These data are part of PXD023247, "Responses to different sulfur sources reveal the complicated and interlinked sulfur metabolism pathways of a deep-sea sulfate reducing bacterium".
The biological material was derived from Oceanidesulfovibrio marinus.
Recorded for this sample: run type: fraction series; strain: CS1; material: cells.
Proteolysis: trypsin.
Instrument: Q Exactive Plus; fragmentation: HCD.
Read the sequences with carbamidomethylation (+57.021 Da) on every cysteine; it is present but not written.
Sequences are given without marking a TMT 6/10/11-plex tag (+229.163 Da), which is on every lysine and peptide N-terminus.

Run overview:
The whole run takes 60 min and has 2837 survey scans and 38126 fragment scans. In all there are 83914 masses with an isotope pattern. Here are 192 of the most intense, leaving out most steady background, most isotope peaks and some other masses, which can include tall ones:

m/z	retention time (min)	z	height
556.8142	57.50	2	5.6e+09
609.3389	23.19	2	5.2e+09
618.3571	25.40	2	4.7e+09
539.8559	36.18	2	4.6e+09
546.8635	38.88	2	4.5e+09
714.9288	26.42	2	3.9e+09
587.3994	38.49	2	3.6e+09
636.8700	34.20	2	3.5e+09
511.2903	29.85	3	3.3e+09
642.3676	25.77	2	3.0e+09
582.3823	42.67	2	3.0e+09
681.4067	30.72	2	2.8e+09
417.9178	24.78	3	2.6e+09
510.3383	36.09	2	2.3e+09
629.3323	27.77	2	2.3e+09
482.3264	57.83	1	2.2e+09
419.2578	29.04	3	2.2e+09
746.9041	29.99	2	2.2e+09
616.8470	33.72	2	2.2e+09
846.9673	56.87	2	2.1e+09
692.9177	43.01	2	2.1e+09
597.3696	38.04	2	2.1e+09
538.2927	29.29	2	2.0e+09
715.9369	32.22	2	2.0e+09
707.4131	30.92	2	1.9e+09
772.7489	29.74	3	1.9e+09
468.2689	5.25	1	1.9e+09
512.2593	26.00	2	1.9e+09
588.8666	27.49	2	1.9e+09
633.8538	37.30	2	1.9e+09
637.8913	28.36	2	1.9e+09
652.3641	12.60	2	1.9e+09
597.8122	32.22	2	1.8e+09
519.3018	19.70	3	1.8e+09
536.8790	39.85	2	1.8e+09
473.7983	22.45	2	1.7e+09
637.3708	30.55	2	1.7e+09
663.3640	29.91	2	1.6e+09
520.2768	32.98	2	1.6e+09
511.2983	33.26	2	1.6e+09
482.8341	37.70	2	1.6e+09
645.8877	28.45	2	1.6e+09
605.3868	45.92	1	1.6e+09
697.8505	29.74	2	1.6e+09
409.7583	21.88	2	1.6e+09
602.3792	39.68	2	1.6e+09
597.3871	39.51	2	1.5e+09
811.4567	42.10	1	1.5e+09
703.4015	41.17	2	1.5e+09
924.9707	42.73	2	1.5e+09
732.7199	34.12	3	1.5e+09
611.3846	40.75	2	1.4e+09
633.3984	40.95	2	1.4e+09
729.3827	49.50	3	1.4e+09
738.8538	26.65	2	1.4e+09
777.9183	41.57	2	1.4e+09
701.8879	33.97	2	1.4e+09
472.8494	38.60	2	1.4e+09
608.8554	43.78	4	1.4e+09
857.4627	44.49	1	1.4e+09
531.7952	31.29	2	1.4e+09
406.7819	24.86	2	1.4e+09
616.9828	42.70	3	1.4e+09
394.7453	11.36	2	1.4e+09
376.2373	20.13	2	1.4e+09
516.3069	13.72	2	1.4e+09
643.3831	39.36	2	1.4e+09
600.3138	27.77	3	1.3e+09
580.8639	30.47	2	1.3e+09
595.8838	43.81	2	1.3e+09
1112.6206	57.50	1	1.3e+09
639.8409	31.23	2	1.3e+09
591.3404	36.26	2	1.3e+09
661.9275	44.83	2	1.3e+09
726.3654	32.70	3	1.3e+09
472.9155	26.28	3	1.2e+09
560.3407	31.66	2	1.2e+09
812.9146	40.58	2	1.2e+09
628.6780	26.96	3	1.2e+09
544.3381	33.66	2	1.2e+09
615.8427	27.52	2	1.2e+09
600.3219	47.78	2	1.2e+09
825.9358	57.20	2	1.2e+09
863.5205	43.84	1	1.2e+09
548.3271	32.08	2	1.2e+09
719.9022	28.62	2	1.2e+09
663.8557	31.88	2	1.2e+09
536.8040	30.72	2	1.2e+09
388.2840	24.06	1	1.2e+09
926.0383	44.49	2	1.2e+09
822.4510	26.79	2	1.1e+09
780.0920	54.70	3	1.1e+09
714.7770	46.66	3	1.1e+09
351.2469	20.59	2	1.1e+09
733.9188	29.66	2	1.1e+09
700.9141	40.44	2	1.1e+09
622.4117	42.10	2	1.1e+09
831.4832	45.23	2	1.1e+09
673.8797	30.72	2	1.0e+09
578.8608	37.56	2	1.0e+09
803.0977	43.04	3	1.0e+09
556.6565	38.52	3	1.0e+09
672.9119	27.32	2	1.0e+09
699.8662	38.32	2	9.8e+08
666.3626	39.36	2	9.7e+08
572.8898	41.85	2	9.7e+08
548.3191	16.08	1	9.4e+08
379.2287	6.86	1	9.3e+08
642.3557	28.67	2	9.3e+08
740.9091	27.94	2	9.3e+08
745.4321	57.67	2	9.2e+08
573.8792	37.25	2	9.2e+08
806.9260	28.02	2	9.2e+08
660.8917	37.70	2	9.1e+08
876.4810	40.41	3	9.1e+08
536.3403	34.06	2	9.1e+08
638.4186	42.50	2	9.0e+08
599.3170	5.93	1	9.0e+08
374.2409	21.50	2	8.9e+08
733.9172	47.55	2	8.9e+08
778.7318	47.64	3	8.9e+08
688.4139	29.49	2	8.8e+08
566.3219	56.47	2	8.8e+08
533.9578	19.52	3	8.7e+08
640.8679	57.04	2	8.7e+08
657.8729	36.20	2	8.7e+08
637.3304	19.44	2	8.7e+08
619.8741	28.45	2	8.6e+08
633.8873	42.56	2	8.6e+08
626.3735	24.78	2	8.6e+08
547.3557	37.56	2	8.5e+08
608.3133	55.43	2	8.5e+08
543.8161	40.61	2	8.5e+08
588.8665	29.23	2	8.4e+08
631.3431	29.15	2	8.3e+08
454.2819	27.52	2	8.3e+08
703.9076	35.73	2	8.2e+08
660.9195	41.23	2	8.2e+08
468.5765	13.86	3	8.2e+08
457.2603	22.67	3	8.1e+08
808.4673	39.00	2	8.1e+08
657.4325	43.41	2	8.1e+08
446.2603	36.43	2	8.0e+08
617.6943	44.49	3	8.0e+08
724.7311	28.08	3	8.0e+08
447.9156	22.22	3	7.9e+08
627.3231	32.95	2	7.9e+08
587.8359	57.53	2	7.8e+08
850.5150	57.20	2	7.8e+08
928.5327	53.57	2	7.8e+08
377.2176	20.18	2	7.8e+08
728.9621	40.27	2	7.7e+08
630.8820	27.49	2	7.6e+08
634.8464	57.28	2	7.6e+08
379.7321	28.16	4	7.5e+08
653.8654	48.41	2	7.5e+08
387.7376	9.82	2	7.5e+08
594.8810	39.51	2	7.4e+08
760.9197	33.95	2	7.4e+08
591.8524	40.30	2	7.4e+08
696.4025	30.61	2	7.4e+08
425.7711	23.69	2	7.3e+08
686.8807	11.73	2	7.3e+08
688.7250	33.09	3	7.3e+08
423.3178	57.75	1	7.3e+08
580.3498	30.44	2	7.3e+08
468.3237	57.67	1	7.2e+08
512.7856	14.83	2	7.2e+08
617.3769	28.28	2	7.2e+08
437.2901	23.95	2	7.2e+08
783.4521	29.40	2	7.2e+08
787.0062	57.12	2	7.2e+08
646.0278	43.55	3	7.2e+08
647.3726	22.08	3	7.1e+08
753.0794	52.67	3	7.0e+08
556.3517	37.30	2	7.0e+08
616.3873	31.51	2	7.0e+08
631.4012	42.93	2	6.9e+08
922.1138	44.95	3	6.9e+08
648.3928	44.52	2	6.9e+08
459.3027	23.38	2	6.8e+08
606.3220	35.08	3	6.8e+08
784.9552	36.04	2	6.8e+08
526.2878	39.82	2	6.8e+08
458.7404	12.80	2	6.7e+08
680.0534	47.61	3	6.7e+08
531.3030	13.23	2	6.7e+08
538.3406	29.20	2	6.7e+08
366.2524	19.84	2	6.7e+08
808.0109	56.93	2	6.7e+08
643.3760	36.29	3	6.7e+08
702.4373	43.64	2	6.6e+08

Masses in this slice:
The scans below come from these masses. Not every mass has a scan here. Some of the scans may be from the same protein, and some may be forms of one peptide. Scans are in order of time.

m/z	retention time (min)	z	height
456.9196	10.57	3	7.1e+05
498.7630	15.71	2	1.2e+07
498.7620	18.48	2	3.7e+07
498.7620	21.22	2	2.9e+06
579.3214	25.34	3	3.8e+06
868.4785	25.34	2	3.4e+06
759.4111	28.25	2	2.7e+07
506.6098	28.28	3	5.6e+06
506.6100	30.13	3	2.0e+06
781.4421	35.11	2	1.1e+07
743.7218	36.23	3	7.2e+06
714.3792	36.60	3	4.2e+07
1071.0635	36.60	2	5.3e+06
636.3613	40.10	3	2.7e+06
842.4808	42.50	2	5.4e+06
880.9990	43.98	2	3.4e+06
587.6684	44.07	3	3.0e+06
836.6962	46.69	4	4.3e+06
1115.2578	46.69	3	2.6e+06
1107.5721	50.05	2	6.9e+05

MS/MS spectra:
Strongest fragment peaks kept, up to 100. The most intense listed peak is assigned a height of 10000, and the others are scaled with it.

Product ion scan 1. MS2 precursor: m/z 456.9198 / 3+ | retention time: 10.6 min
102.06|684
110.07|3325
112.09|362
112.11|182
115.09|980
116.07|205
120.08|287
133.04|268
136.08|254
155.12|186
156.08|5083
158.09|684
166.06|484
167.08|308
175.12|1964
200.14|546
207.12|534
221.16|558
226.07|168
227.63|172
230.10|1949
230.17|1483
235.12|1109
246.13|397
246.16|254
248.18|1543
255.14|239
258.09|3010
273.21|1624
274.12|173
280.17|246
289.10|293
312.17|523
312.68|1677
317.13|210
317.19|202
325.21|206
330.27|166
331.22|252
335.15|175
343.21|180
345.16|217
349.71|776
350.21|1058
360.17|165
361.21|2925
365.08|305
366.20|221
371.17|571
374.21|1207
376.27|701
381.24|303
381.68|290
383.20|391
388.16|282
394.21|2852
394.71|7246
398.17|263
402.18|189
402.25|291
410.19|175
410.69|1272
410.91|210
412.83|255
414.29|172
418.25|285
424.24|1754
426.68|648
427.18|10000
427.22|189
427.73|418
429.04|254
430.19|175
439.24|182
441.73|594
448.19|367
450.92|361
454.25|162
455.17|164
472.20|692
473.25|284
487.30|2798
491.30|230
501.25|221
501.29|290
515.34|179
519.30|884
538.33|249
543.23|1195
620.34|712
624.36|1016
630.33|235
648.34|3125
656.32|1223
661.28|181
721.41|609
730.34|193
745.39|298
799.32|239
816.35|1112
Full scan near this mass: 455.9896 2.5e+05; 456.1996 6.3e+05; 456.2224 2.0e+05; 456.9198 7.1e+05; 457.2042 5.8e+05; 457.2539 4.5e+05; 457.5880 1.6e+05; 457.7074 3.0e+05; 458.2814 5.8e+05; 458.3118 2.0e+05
Best candidate: TSTEPHIQAR (confidence 0.99)
Protein: Lon protease (lon, A0A6P1ZFG2)
Assigned peaks:
y1	175.12
y2	246.16
y3	374.21
y4	487.30
y5	624.36
y5++	312.68
y6	721.41
y6++	361.21
b1	331.22
b2	418.25
b3	519.30
b4	648.34
b5	745.39
b6++	441.73
y1-NH3	158.09
b3-H2O	501.29
b4-H2O	630.33
a3	491.30
a4	620.34
precursor-H2O+++	450.92
Imm-E	102.06
Imm-H	110.07
Imm-R-NH3	112.09
whole tag	230.17

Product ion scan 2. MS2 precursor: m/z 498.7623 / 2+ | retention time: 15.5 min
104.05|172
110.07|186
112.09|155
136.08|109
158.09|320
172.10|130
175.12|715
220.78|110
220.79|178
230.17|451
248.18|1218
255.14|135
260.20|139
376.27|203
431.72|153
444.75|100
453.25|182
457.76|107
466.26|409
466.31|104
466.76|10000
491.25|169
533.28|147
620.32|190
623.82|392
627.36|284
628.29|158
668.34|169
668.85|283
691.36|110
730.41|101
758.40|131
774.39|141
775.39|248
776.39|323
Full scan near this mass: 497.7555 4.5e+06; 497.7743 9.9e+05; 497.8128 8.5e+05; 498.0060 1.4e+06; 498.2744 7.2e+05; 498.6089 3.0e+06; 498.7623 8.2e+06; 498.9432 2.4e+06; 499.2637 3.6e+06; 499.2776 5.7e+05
Best candidate: M(ox)SLGGMR (confidence 0.90)
Protein: Lon protease (lon, A0A6P1ZFG2)
Assigned peaks:
y1	175.12
y5	533.28
y6	620.32
b5	691.36
y1-NH3	158.09
b5-CH4SO	627.36
b6-CH4SO	758.40
precursor-CH4SO++	466.76
Imm-M	104.05
Imm-R-NH3	112.09
whole tag	230.17

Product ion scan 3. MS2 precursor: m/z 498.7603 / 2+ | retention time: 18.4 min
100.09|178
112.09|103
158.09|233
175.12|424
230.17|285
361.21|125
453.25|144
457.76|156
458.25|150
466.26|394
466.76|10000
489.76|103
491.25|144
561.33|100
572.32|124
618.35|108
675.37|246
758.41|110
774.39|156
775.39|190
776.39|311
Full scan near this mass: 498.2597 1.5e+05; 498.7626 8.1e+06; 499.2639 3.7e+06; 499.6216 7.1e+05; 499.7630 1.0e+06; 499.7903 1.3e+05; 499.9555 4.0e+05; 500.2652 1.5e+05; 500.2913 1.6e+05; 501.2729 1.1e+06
Best candidate: MSLGGM(ox)R (confidence 0.90)
Protein: Lon protease (lon, A0A6P1ZFG2)
Assigned peaks:
y1	175.12
b1	361.21
b3	561.33
b4	618.35
b5	675.37
y1-NH3	158.09
y6-CH4SO	572.32
b6-CH4SO	758.41
precursor-CH4SO++	466.76
precursor-H2O++	489.76
Imm-R-NH3	112.09
whole tag	230.17

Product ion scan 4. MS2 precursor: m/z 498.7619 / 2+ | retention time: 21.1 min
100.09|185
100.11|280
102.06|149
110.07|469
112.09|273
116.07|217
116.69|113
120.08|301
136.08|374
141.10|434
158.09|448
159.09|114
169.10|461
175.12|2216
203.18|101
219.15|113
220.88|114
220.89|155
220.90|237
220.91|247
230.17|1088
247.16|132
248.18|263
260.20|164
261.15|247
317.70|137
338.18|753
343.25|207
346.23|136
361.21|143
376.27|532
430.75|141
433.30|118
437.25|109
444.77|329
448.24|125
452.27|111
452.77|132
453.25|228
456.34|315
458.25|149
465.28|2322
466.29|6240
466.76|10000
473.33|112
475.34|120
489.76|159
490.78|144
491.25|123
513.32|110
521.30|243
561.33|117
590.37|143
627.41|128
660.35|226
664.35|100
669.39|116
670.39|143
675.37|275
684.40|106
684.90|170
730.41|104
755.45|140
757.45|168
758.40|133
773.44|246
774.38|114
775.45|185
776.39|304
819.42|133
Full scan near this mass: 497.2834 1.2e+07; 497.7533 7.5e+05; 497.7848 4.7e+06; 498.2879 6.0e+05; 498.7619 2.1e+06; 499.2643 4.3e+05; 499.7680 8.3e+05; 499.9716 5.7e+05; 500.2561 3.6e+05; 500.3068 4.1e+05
The same precursor as scan 3, but 3 min later. The peaks in common include that scan's b1, b3, b5 and y1.
Best candidate: MSLGGM(ox)R (confidence 0.90)
Protein: Lon protease (lon, A0A6P1ZFG2)
Assigned peaks:
y1	175.12
b1	361.21
b2	448.24
b3	561.33
b5	675.37
y1-NH3	158.09
b6-CH4SO	758.40
precursor-CH4SO++	466.76
precursor-H2O++	489.76
Imm-R-NH3	112.09
whole tag	230.17

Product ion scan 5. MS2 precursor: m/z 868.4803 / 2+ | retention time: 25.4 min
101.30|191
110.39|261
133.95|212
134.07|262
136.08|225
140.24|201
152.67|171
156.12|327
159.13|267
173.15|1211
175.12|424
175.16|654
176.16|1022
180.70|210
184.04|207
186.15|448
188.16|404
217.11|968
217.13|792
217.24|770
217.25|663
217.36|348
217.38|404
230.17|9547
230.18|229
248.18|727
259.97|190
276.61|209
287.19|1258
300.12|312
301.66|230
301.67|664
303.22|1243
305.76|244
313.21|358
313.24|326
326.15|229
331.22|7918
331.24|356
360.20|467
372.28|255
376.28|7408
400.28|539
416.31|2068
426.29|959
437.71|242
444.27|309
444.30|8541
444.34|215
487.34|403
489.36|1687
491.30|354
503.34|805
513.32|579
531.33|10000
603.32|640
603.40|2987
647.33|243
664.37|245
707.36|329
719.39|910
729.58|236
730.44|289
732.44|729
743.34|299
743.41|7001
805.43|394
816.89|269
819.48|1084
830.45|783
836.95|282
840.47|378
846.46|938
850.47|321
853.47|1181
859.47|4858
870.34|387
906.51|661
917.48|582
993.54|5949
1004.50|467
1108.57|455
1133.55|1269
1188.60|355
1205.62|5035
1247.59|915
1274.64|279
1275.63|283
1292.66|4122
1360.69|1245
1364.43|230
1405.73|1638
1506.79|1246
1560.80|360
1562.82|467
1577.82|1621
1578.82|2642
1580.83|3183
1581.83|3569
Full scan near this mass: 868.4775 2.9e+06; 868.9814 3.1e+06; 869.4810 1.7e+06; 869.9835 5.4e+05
Best candidate: TISPDSSSENLK (confidence 0.99)
Protein: DNA-protecting protein DprA (dprA, A0ABX6ND10)
Assigned peaks:
y1	376.28
y2	489.36
y3	603.40
y4	732.44
y5	819.48
y6	906.51
y7	993.54
y8	1108.57
y9	1205.62
y9++	603.32
y10	1292.66
y11	1405.73
b1	331.22
b2	444.30
b3	531.33
b5	743.41
b6	830.45
b7	917.48
b8	1004.50
b9	1133.55
b10	1247.59
b11	1360.69
y9-NH3	1188.60
y10-H2O	1274.64
y10-NH3	1275.63
b2-H2O	426.29
b3-H2O	513.32
a1	303.22
a2	416.31
a3	503.34
precursor-H2O++	859.47
SPD internal	300.12
whole tag	230.17

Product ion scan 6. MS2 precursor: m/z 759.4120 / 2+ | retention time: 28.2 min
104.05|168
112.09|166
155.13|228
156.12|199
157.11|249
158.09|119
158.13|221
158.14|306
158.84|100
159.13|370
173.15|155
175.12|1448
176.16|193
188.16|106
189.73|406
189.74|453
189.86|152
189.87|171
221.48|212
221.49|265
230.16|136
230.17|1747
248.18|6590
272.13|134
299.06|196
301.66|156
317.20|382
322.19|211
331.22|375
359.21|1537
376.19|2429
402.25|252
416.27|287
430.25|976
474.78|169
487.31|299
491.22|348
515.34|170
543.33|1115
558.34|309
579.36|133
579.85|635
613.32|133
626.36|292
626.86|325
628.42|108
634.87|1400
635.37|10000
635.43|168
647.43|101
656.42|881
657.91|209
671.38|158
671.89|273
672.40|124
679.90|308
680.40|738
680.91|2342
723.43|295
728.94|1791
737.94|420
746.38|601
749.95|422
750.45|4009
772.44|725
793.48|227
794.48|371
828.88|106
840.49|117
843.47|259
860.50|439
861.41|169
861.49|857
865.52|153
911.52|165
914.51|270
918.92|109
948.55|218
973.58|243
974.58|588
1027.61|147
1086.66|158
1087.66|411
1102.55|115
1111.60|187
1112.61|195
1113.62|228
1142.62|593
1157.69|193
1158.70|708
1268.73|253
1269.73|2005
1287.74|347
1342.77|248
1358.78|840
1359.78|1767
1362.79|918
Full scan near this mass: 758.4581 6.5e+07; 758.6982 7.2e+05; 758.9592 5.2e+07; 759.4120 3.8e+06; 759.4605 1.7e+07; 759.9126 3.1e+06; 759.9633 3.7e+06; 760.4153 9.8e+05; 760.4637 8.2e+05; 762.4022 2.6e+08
Best candidate: SVAAVDAALN(deam)SNR (confidence 0.90)
Protein: Lon protease (lon, A0A6P1ZFG2)
Assigned peaks:
y1	175.12
y3	376.19
y4	491.22
y7	746.38
y8	861.41
y11	1102.55
b1	317.20
b2	416.27
b3	487.31
b4	558.34
b6	772.44
b7	843.47
b8	914.51
b10	1142.62
y1-H2O	157.11
y1-NH3	158.09
y2-NH3	272.13
Imm-R-NH3	112.09
whole tag	230.17

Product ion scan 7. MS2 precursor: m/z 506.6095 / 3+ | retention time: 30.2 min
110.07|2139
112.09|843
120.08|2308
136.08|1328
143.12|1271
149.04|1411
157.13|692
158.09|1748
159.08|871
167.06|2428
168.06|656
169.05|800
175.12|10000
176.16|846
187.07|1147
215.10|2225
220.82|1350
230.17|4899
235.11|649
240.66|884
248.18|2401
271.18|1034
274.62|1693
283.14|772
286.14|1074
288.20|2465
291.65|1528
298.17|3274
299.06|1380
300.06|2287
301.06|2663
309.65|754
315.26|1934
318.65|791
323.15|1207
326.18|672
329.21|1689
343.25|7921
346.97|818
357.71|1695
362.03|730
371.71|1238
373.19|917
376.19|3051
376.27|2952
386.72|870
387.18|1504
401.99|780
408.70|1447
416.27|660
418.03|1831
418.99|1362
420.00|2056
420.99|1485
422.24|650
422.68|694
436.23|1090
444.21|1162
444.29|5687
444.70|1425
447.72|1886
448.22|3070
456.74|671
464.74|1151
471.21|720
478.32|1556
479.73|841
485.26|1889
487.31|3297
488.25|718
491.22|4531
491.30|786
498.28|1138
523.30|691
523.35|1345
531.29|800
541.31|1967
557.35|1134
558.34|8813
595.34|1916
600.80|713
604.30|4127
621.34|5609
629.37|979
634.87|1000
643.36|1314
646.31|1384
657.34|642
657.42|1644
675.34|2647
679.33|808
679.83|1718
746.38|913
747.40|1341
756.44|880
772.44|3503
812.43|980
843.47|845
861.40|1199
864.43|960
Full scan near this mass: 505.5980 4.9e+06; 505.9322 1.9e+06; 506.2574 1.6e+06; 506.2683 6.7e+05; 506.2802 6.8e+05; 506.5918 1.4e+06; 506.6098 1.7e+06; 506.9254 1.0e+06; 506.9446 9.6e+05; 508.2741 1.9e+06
Same neutral mass as scan 6, at another charge, but 2 min later. Recurring here: that scan's b4, b6, b7, y1, y3, y4, y7 and y8.
Best candidate: SVAAVDAALN(deam)SNR (confidence 0.80); or SVAAVDAALNSN(deam)R (confidence 0.20)
The peaks do not settle the modification site.
Protein: Lon protease (lon, A0A6P1ZFG2)
Assigned peaks under the best match:
y1	175.12
y3	376.19
y4	491.22
y5	604.30
y6	675.34
y7	746.38
y8	861.40
b2	416.27
b3	487.31
b4	558.34
b5	657.42
b6	772.44
b7	843.47
y1-NH3	158.09
AVD internal	286.14
Imm-R-NH3	112.09
whole tag	230.17

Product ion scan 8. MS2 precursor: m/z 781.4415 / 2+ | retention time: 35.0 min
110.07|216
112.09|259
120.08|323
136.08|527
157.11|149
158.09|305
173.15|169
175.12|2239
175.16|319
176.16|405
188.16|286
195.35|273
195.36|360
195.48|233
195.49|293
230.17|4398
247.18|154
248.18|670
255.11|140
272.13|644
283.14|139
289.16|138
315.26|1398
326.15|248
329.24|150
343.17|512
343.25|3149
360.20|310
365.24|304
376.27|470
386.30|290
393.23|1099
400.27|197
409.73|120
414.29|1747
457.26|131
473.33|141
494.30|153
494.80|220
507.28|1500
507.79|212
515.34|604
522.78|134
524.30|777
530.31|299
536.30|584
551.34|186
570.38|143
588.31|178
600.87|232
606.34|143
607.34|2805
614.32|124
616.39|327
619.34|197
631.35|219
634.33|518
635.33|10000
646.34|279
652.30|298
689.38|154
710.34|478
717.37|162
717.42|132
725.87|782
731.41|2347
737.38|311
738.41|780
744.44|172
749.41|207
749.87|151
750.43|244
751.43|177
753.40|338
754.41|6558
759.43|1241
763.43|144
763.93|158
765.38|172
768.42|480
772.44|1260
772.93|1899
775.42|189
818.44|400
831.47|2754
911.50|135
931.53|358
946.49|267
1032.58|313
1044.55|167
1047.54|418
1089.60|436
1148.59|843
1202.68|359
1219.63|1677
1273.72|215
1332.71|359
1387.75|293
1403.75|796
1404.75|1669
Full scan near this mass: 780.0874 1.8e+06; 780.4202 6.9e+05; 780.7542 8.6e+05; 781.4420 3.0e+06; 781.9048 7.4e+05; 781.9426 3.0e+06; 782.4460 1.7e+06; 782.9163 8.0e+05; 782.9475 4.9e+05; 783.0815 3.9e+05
Best candidate: LATTDSLTGLANR (confidence 0.99)
Protein: PAS domain S-box-containing protein/diguanylate cyclase (GGDEF) domain-containing protein (DQK91_08495, A0A6P1ZHG2)
Assigned peaks:
y1	175.12
y2	289.16
y3	360.20
y5	530.31
y6	631.35
y7	744.44
y8	831.47
y9	946.49
y10	1047.54
y11	1148.59
y12	1219.63
b1	343.25
b2	414.29
b3	515.34
b4	616.39
b5	731.41
b6	818.44
b7	931.53
b8	1032.58
b9	1089.60
b10	1202.68
b11	1273.72
b12	1387.75
y1-H2O	157.11
y1-NH3	158.09
y2-NH3	272.13
y3-NH3	343.17
y6-NH3	614.32
a1	315.26
a2	386.30
precursor-H2O++	772.44
precursor-NH3++	772.93
Imm-R-NH3	112.09
whole tag	230.17

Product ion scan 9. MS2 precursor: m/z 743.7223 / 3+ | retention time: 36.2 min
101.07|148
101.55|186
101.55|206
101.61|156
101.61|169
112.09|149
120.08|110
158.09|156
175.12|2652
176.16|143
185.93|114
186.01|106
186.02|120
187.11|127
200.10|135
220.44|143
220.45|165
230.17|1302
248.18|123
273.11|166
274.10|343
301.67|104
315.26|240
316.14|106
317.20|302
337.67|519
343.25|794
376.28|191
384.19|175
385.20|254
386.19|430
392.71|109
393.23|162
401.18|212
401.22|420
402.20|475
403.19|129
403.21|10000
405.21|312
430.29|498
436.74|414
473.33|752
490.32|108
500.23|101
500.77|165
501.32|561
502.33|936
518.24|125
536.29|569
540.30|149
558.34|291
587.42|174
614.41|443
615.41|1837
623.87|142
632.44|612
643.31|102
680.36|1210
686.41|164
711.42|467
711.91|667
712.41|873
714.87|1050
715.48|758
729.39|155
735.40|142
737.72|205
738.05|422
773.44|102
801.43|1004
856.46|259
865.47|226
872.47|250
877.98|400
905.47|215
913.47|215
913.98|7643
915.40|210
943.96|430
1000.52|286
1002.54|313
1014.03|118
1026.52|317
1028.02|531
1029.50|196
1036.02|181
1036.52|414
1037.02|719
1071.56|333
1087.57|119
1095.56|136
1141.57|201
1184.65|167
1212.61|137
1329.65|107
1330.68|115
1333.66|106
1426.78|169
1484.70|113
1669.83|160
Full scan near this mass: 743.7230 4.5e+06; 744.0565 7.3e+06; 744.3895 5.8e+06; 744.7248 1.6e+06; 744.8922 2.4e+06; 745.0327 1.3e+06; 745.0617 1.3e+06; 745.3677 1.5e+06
Best candidate: LSQQDAQAILEERDPMR (confidence 0.99)
Protein: Lon protease (lon, A0A6P1ZFG2)
Assigned peaks:
y1	175.12
y3	403.21
y4	518.24
y5++	337.67
y6++	402.20
y12++	714.87
y16++	943.96
b1	343.25
b2	430.29
b3	558.34
b4	686.41
b5	801.43
b6	872.47
b7	1000.52
b8	1071.56
b9	1184.65
b11	1426.78
b13++	856.46
b14++	913.98
b16++	1028.02
y1-NH3	158.09
y3-H2O	385.20
y3-NH3	386.19
y4-H2O	500.23
y7-NH3	915.40
y9-NH3	1141.57
y10-NH3	1212.61
b14-NH3++	905.47
a1	315.26
precursor-H2O+++	737.72
precursor-NH3+++	738.05
AQ internal	200.10
ERD internal	401.18
Imm-Q	101.07
Imm-R-NH3	112.09
whole tag	230.17

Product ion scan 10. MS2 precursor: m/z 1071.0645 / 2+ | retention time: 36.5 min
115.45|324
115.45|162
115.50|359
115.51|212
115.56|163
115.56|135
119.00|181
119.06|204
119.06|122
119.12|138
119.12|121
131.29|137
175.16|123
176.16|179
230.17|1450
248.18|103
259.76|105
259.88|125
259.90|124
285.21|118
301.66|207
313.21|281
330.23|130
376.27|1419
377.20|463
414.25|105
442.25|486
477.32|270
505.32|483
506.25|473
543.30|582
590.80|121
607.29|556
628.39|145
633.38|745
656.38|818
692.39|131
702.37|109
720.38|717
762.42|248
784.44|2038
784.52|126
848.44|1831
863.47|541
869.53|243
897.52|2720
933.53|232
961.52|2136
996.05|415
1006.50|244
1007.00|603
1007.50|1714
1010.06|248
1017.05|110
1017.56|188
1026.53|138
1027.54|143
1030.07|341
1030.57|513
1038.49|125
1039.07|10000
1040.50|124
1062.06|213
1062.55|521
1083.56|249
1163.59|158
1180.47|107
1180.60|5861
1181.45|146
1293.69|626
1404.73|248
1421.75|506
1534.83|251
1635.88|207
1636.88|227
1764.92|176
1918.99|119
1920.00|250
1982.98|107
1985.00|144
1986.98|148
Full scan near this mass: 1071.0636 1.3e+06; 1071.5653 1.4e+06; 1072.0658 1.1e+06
Best candidate: M(ox)ETIQIPGYTEQEK (confidence 0.99)
Protein: Lon protease (lon, A0A6P1ZFG2)
Assigned peaks:
y1	376.27
y2	505.32
y3	633.38
y4	762.42
y5	863.47
y6	1026.53
y7	1083.56
y8	1180.60
y8++	590.80
y9	1293.69
y10	1421.75
y11	1534.83
y12	1635.88
y13	1764.92
b1	377.20
b2	506.25
b3	607.29
b4	720.38
b5	848.44
b6	961.52
y8-NH3	1163.59
y10-NH3	1404.73
b2-CH4SO	442.25
b3-CH4SO	543.30
b4-CH4SO	656.38
b4-H2O	702.37
b5-CH4SO	784.44
b6-CH4SO	897.52
a4	692.39
a6	933.53
precursor-CH4SO++	1039.07
precursor-H2O++	1062.06
precursor-NH3++	1062.55
whole tag	230.17
y6 13C	1027.54
y12 13C	1636.88

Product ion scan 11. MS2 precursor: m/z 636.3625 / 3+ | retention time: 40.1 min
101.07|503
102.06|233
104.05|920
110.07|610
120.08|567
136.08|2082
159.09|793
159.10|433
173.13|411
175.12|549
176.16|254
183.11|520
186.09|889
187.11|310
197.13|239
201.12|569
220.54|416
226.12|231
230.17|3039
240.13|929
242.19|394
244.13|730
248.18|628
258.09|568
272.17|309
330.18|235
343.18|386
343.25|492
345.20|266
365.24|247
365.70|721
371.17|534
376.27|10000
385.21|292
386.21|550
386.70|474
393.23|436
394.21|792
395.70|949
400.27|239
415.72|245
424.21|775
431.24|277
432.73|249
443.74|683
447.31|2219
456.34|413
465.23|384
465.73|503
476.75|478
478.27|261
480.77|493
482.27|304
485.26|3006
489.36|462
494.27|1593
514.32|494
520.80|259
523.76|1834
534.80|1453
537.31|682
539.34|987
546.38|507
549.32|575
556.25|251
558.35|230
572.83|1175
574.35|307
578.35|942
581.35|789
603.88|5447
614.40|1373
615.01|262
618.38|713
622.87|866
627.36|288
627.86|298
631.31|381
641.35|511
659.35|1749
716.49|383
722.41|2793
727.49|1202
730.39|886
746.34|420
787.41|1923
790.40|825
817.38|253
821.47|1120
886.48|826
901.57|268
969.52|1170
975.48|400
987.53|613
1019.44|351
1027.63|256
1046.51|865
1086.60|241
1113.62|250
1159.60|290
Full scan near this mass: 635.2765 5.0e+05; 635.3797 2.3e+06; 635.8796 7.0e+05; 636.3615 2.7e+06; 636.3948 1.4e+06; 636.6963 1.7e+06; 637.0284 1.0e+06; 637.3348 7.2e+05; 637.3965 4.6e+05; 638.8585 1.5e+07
Best candidate: DLSNAGVTVVSGMAK (confidence 0.99)
Protein: DNA-protecting protein DprA (dprA, A0ABX6ND10)
Assigned peaks:
y1	376.27
y2	447.31
y3	578.35
y5	722.41
y6	821.47
b1	345.20
b4	659.35
b5	730.39
b6	787.41
b7	886.48
b8	987.53
b9	1086.60
b4-H2O	641.35
b8-H2O	969.52
VSG-H2O internal	226.12
VSG internal	244.13
Imm-M	104.05
whole tag	230.17

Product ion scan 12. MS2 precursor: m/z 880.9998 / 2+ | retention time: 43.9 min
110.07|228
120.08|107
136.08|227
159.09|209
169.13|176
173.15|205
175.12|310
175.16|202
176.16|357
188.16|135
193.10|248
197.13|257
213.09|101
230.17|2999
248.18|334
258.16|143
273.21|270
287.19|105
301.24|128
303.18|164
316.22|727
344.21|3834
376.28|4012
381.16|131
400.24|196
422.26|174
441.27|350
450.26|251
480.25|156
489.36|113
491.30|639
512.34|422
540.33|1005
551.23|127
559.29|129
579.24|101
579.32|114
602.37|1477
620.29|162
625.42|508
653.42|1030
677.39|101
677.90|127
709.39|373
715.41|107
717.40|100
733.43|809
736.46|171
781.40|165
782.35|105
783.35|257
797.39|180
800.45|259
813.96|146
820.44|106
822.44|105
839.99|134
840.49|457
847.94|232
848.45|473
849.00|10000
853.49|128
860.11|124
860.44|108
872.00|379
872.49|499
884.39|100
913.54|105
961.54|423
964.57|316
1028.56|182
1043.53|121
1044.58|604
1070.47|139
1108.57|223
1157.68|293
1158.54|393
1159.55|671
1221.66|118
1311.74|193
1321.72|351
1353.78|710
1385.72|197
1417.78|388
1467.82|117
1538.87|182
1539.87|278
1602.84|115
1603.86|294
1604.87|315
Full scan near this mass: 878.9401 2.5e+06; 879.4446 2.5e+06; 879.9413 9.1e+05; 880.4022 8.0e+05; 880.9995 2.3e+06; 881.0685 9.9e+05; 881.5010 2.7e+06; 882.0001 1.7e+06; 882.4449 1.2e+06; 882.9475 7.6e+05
Best candidate: NPVIM(ox)LDEIDK (confidence 0.99)
Protein: Lon protease (lon, A0A6P1ZFG2)
Assigned peaks:
y1	376.28
y2	491.30
y4	733.43
y5	848.45
y6	961.54
y7	1108.57
y8	1221.66
y10	1417.78
y10++	709.39
b1	344.21
b2	441.27
b3	540.33
b4	653.42
b5	800.45
b6	913.54
b7	1028.56
b10	1385.72
y4-H2O	715.41
y7-CH4SO	1044.58
y10-CH4SO	1353.78
y10-CH4SO++	677.39
b5-CH4SO	736.46
b7-CH4SO	964.57
b10-CH4SO	1321.72
a1	316.22
a3	512.34
a4	625.42
precursor-CH4SO++	849.00
precursor-H2O++	872.00
whole tag	230.17
y10-CH4SO++ 13C	677.90
precursor-H2O++ 13C	872.49

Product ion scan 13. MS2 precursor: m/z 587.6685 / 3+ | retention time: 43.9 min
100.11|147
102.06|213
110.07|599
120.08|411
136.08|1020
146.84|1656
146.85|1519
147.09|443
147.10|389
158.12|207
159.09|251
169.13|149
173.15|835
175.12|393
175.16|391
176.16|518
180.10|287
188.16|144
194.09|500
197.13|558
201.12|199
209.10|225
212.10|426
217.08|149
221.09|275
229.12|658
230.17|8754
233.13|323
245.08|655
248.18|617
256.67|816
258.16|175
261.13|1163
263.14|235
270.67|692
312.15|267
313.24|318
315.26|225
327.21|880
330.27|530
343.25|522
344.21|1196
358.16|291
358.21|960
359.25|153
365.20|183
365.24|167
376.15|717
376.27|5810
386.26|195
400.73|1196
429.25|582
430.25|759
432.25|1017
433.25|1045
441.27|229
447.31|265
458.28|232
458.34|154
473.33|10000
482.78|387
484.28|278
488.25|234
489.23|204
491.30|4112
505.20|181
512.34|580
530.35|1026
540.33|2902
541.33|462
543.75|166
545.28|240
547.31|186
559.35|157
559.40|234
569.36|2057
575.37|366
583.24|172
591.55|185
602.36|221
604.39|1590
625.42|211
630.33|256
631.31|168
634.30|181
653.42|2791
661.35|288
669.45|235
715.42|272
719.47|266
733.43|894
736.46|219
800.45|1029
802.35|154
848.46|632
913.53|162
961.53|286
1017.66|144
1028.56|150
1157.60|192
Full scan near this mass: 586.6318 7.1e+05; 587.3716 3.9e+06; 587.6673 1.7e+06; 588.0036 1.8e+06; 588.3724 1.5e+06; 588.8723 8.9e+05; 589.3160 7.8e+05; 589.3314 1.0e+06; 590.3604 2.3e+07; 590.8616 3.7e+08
Same neutral mass as scan 12, in a different charge state and at about the same time. Recurring here: that scan's b5, b6, b7, y1, y2, y4, y5 and y6.
Best candidate: NPVIM(ox)LDEIDK (confidence 0.99)
Protein: Lon protease (lon, A0A6P1ZFG2)
Assigned peaks:
y1	376.27
y2	491.30
y3	604.39
y4	733.43
y5	848.46
y6	961.53
b1	344.21
b2	441.27
b3	540.33
b4	653.42
b5	800.45
b6	913.53
b7	1028.56
b8	1157.60
y1-NH3	359.25
y4-H2O	715.42
b5-CH4SO	736.46
a3	512.34
a4	625.42
LDE internal	358.16
M(ox)LD internal	376.15
IM(ox)LD internal	489.23
M(ox)LDE internal	505.20
Imm-E	102.06
whole tag	230.17

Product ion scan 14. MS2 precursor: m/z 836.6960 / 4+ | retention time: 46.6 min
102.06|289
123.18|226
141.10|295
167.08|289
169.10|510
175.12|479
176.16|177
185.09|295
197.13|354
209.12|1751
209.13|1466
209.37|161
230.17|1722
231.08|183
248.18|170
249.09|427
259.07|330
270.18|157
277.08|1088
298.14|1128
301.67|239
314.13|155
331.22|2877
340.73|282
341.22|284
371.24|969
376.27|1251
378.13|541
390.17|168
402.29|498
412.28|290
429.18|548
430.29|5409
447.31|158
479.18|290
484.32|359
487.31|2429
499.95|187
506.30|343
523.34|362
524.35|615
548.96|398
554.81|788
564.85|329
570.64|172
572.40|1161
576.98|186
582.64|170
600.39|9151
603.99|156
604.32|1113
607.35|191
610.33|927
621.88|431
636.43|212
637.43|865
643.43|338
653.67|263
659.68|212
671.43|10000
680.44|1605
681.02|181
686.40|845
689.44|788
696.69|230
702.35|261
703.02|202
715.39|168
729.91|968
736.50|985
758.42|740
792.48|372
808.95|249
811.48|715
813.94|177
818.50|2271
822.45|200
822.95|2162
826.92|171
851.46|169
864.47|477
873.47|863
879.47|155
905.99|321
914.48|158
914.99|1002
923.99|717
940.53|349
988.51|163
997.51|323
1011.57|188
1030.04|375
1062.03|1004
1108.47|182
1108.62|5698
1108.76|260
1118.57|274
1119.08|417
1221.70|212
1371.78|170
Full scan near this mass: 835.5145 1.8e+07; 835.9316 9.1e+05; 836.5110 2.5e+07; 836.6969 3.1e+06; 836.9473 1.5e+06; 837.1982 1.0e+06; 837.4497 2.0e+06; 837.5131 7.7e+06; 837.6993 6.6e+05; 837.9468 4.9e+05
Best candidate: KVEEALNESGETTM(ox)EIPAEMPVLPVR (confidence 0.99)
Protein: Lon protease (lon, A0A6P1ZFG2)
Assigned peaks:
y1	175.12
y3	371.24
y4	484.32
y6	680.44
y6++	340.73
y7	811.48
y8	940.53
y9	1011.57
y10	1108.62
y10++	554.81
y11	1221.70
b6++	564.85
b7++	621.88
b8	1371.78
b8++	686.40
b9++	729.91
b10++	758.42
b11++	822.95
b12++	873.47
b13++	923.99
b14++	997.51
b15++	1062.03
b16++	1118.57
b11-H2O++	813.94
b12-H2O++	864.47
b13-H2O++	914.99
b14-H2O++	988.51
PAE internal	298.14
TM(ox)E internal	378.13
M(ox)EI internal	390.17
PAEM internal	429.18
ETTM(ox) internal	479.18
Imm-E	102.06
whole tag	230.17
b16++ 13C	1119.08

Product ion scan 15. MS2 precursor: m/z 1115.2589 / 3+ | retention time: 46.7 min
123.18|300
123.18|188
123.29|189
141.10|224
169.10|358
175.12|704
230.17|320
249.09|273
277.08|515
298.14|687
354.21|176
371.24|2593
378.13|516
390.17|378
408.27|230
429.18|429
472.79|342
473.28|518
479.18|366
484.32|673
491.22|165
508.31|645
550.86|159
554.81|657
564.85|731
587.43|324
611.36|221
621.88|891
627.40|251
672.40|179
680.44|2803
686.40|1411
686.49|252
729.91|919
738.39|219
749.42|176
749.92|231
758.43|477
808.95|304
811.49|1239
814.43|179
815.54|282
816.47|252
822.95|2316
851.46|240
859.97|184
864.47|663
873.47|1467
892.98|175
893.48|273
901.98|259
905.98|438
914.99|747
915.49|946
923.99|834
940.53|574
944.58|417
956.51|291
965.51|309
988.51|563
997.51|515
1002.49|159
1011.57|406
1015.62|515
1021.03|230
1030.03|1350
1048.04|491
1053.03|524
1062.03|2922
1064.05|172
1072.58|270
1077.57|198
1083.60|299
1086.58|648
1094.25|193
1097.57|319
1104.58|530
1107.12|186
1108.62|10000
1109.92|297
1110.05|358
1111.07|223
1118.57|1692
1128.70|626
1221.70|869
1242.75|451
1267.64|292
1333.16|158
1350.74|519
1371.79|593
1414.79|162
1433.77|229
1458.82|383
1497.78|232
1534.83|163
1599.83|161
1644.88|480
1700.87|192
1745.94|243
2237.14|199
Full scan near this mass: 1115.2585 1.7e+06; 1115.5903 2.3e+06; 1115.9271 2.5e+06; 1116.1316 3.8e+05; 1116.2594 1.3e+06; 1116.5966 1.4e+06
Same neutral mass as scan 14, at another charge and at about the same time. Shared peaks include that scan's y4, y6, y7, y8, y9, y10, y10++ and y11.
Best candidate: KVEEALNESGETTM(ox)EIPAEMPVLPVR (confidence 0.99)
Protein: Lon protease (lon, A0A6P1ZFG2)
Assigned peaks:
y1	175.12
y3	371.24
y4	484.32
y6	680.44
y7	811.49
y8	940.53
y9	1011.57
y10	1108.62
y10++	554.81
y11	1221.70
y11++	611.36
y12	1350.74
y13	1497.78
b1	587.43
b2	686.49
b3	815.54
b3++	408.27
b4	944.58
b4++	472.79
b5	1015.62
b5++	508.31
b6	1128.70
b6++	564.85
b7	1242.75
b7++	621.88
b8	1371.79
b8++	686.40
b9	1458.82
b9++	729.91
b10++	758.43
b11	1644.88
b11++	822.95
b12	1745.94
b12++	873.47
b13++	923.99
b14++	997.51
b15++	1062.03
b16++	1118.57
y3-NH3	354.21
y13-CH4SO	1433.77
y14-CH4SO	1534.83
b10-H2O++	749.42
b10-NH3++	749.92
b11-NH3++	814.43
b12-H2O++	864.47
b13-H2O++	914.99
b13-NH3++	915.49
b14-H2O++	988.51
b15-H2O++	1053.03
PA-CO internal	141.10
PA internal	169.10
TM(ox) internal	249.09
M(ox)E internal	277.08
PAE internal	298.14
TM(ox)E internal	378.13
M(ox)EI internal	390.17
PAEM internal	429.18
ETTM(ox) internal	479.18
TM(ox)EI internal	491.22
whole tag	230.17

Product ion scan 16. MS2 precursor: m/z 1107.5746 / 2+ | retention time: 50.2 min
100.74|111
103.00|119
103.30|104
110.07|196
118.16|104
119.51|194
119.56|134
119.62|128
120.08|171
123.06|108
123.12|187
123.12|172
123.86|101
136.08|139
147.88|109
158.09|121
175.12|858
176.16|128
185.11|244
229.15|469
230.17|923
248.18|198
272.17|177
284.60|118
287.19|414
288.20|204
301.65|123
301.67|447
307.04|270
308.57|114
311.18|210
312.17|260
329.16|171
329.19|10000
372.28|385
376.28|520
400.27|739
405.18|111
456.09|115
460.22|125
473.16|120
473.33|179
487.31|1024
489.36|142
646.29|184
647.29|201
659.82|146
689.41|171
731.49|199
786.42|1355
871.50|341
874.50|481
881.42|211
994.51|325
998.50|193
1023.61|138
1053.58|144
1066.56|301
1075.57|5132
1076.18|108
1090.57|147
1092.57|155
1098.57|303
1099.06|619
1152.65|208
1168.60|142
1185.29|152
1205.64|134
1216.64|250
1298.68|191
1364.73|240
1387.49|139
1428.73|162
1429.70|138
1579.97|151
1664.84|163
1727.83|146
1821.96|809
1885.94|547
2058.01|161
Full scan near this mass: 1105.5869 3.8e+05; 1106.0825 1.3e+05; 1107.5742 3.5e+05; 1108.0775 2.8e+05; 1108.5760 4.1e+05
Best candidate: GISPSDIM(ox)AVLNNVNDPGR (confidence 0.90)
Protein: Lon protease (lon, A0A6P1ZFG2)
Assigned peaks:
y1	175.12
y3	329.19
y9	998.50
y11	1168.60
y13	1428.73
y16	1727.83
b1	287.19
b2	400.27
b3	487.31
b6	786.42
b10	1216.64
b16	1885.94
y1-NH3	158.09
y3-H2O	311.18
y3-NH3	312.17
y13-CH4SO	1364.73
b9-CH4SO	1053.58
b10-CH4SO	1152.65
b16-CH4SO	1821.96
a2	372.28
precursor-CH4SO++	1075.57
precursor-H2O++	1098.57
precursor-NH3++	1099.06
whole tag	230.17

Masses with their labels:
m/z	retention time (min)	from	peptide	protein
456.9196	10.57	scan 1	TSTEPHIQAR	lon
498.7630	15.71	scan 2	M(ox)SLGGMR	lon
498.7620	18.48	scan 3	MSLGGM(ox)R	lon
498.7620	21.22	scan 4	MSLGGM(ox)R	lon
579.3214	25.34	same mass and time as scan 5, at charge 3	TISPDSSSENLK	dprA
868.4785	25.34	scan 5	TISPDSSSENLK	dprA
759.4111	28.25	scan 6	SVAAVDAALN(deam)SNR	lon
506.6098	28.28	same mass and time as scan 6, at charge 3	SVAAVDAALN(deam)SNR	lon
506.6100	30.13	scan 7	SVAAVDAALN(deam)SNR (site uncertain)	lon
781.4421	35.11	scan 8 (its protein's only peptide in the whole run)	LATTDSLTGLANR	PAS domain S-box-containing protein/diguanylate cyclase (GGDEF) domain-containing protein (A0A6P1ZHG2) (rests on one peptide)
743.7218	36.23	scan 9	LSQQDAQAILEERDPMR	lon
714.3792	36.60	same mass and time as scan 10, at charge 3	M(ox)ETIQIPGYTEQEK	lon
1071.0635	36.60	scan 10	M(ox)ETIQIPGYTEQEK	lon
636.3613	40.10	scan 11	DLSNAGVTVVSGMAK	dprA
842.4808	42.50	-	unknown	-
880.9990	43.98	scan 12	NPVIM(ox)LDEIDK	lon
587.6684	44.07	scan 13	NPVIM(ox)LDEIDK	lon
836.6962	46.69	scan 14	KVEEALNESGETTM(ox)EIPAEMPVLPVR	lon
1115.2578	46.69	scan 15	KVEEALNESGETTM(ox)EIPAEMPVLPVR	lon
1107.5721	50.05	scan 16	GISPSDIM(ox)AVLNNVNDPGR	lon

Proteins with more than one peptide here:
- Scans 1, 2, 3, 4, 6, 7, 9, 10, 12, 13, 14, 15 and 16: 8 peptides of Lon protease (lon, A0A6P1ZFG2). These scans cover residues 21-46, 65-77, 133-142, 177-195, 206-222, 411-417, 448-458 and 517-530 of its 808 residues.
- Scans 5 and 11: 2 peptides of DNA-protecting protein DprA (dprA, A0ABX6ND10). These scans cover residues 176-190 and 376-387 of its 458 residues.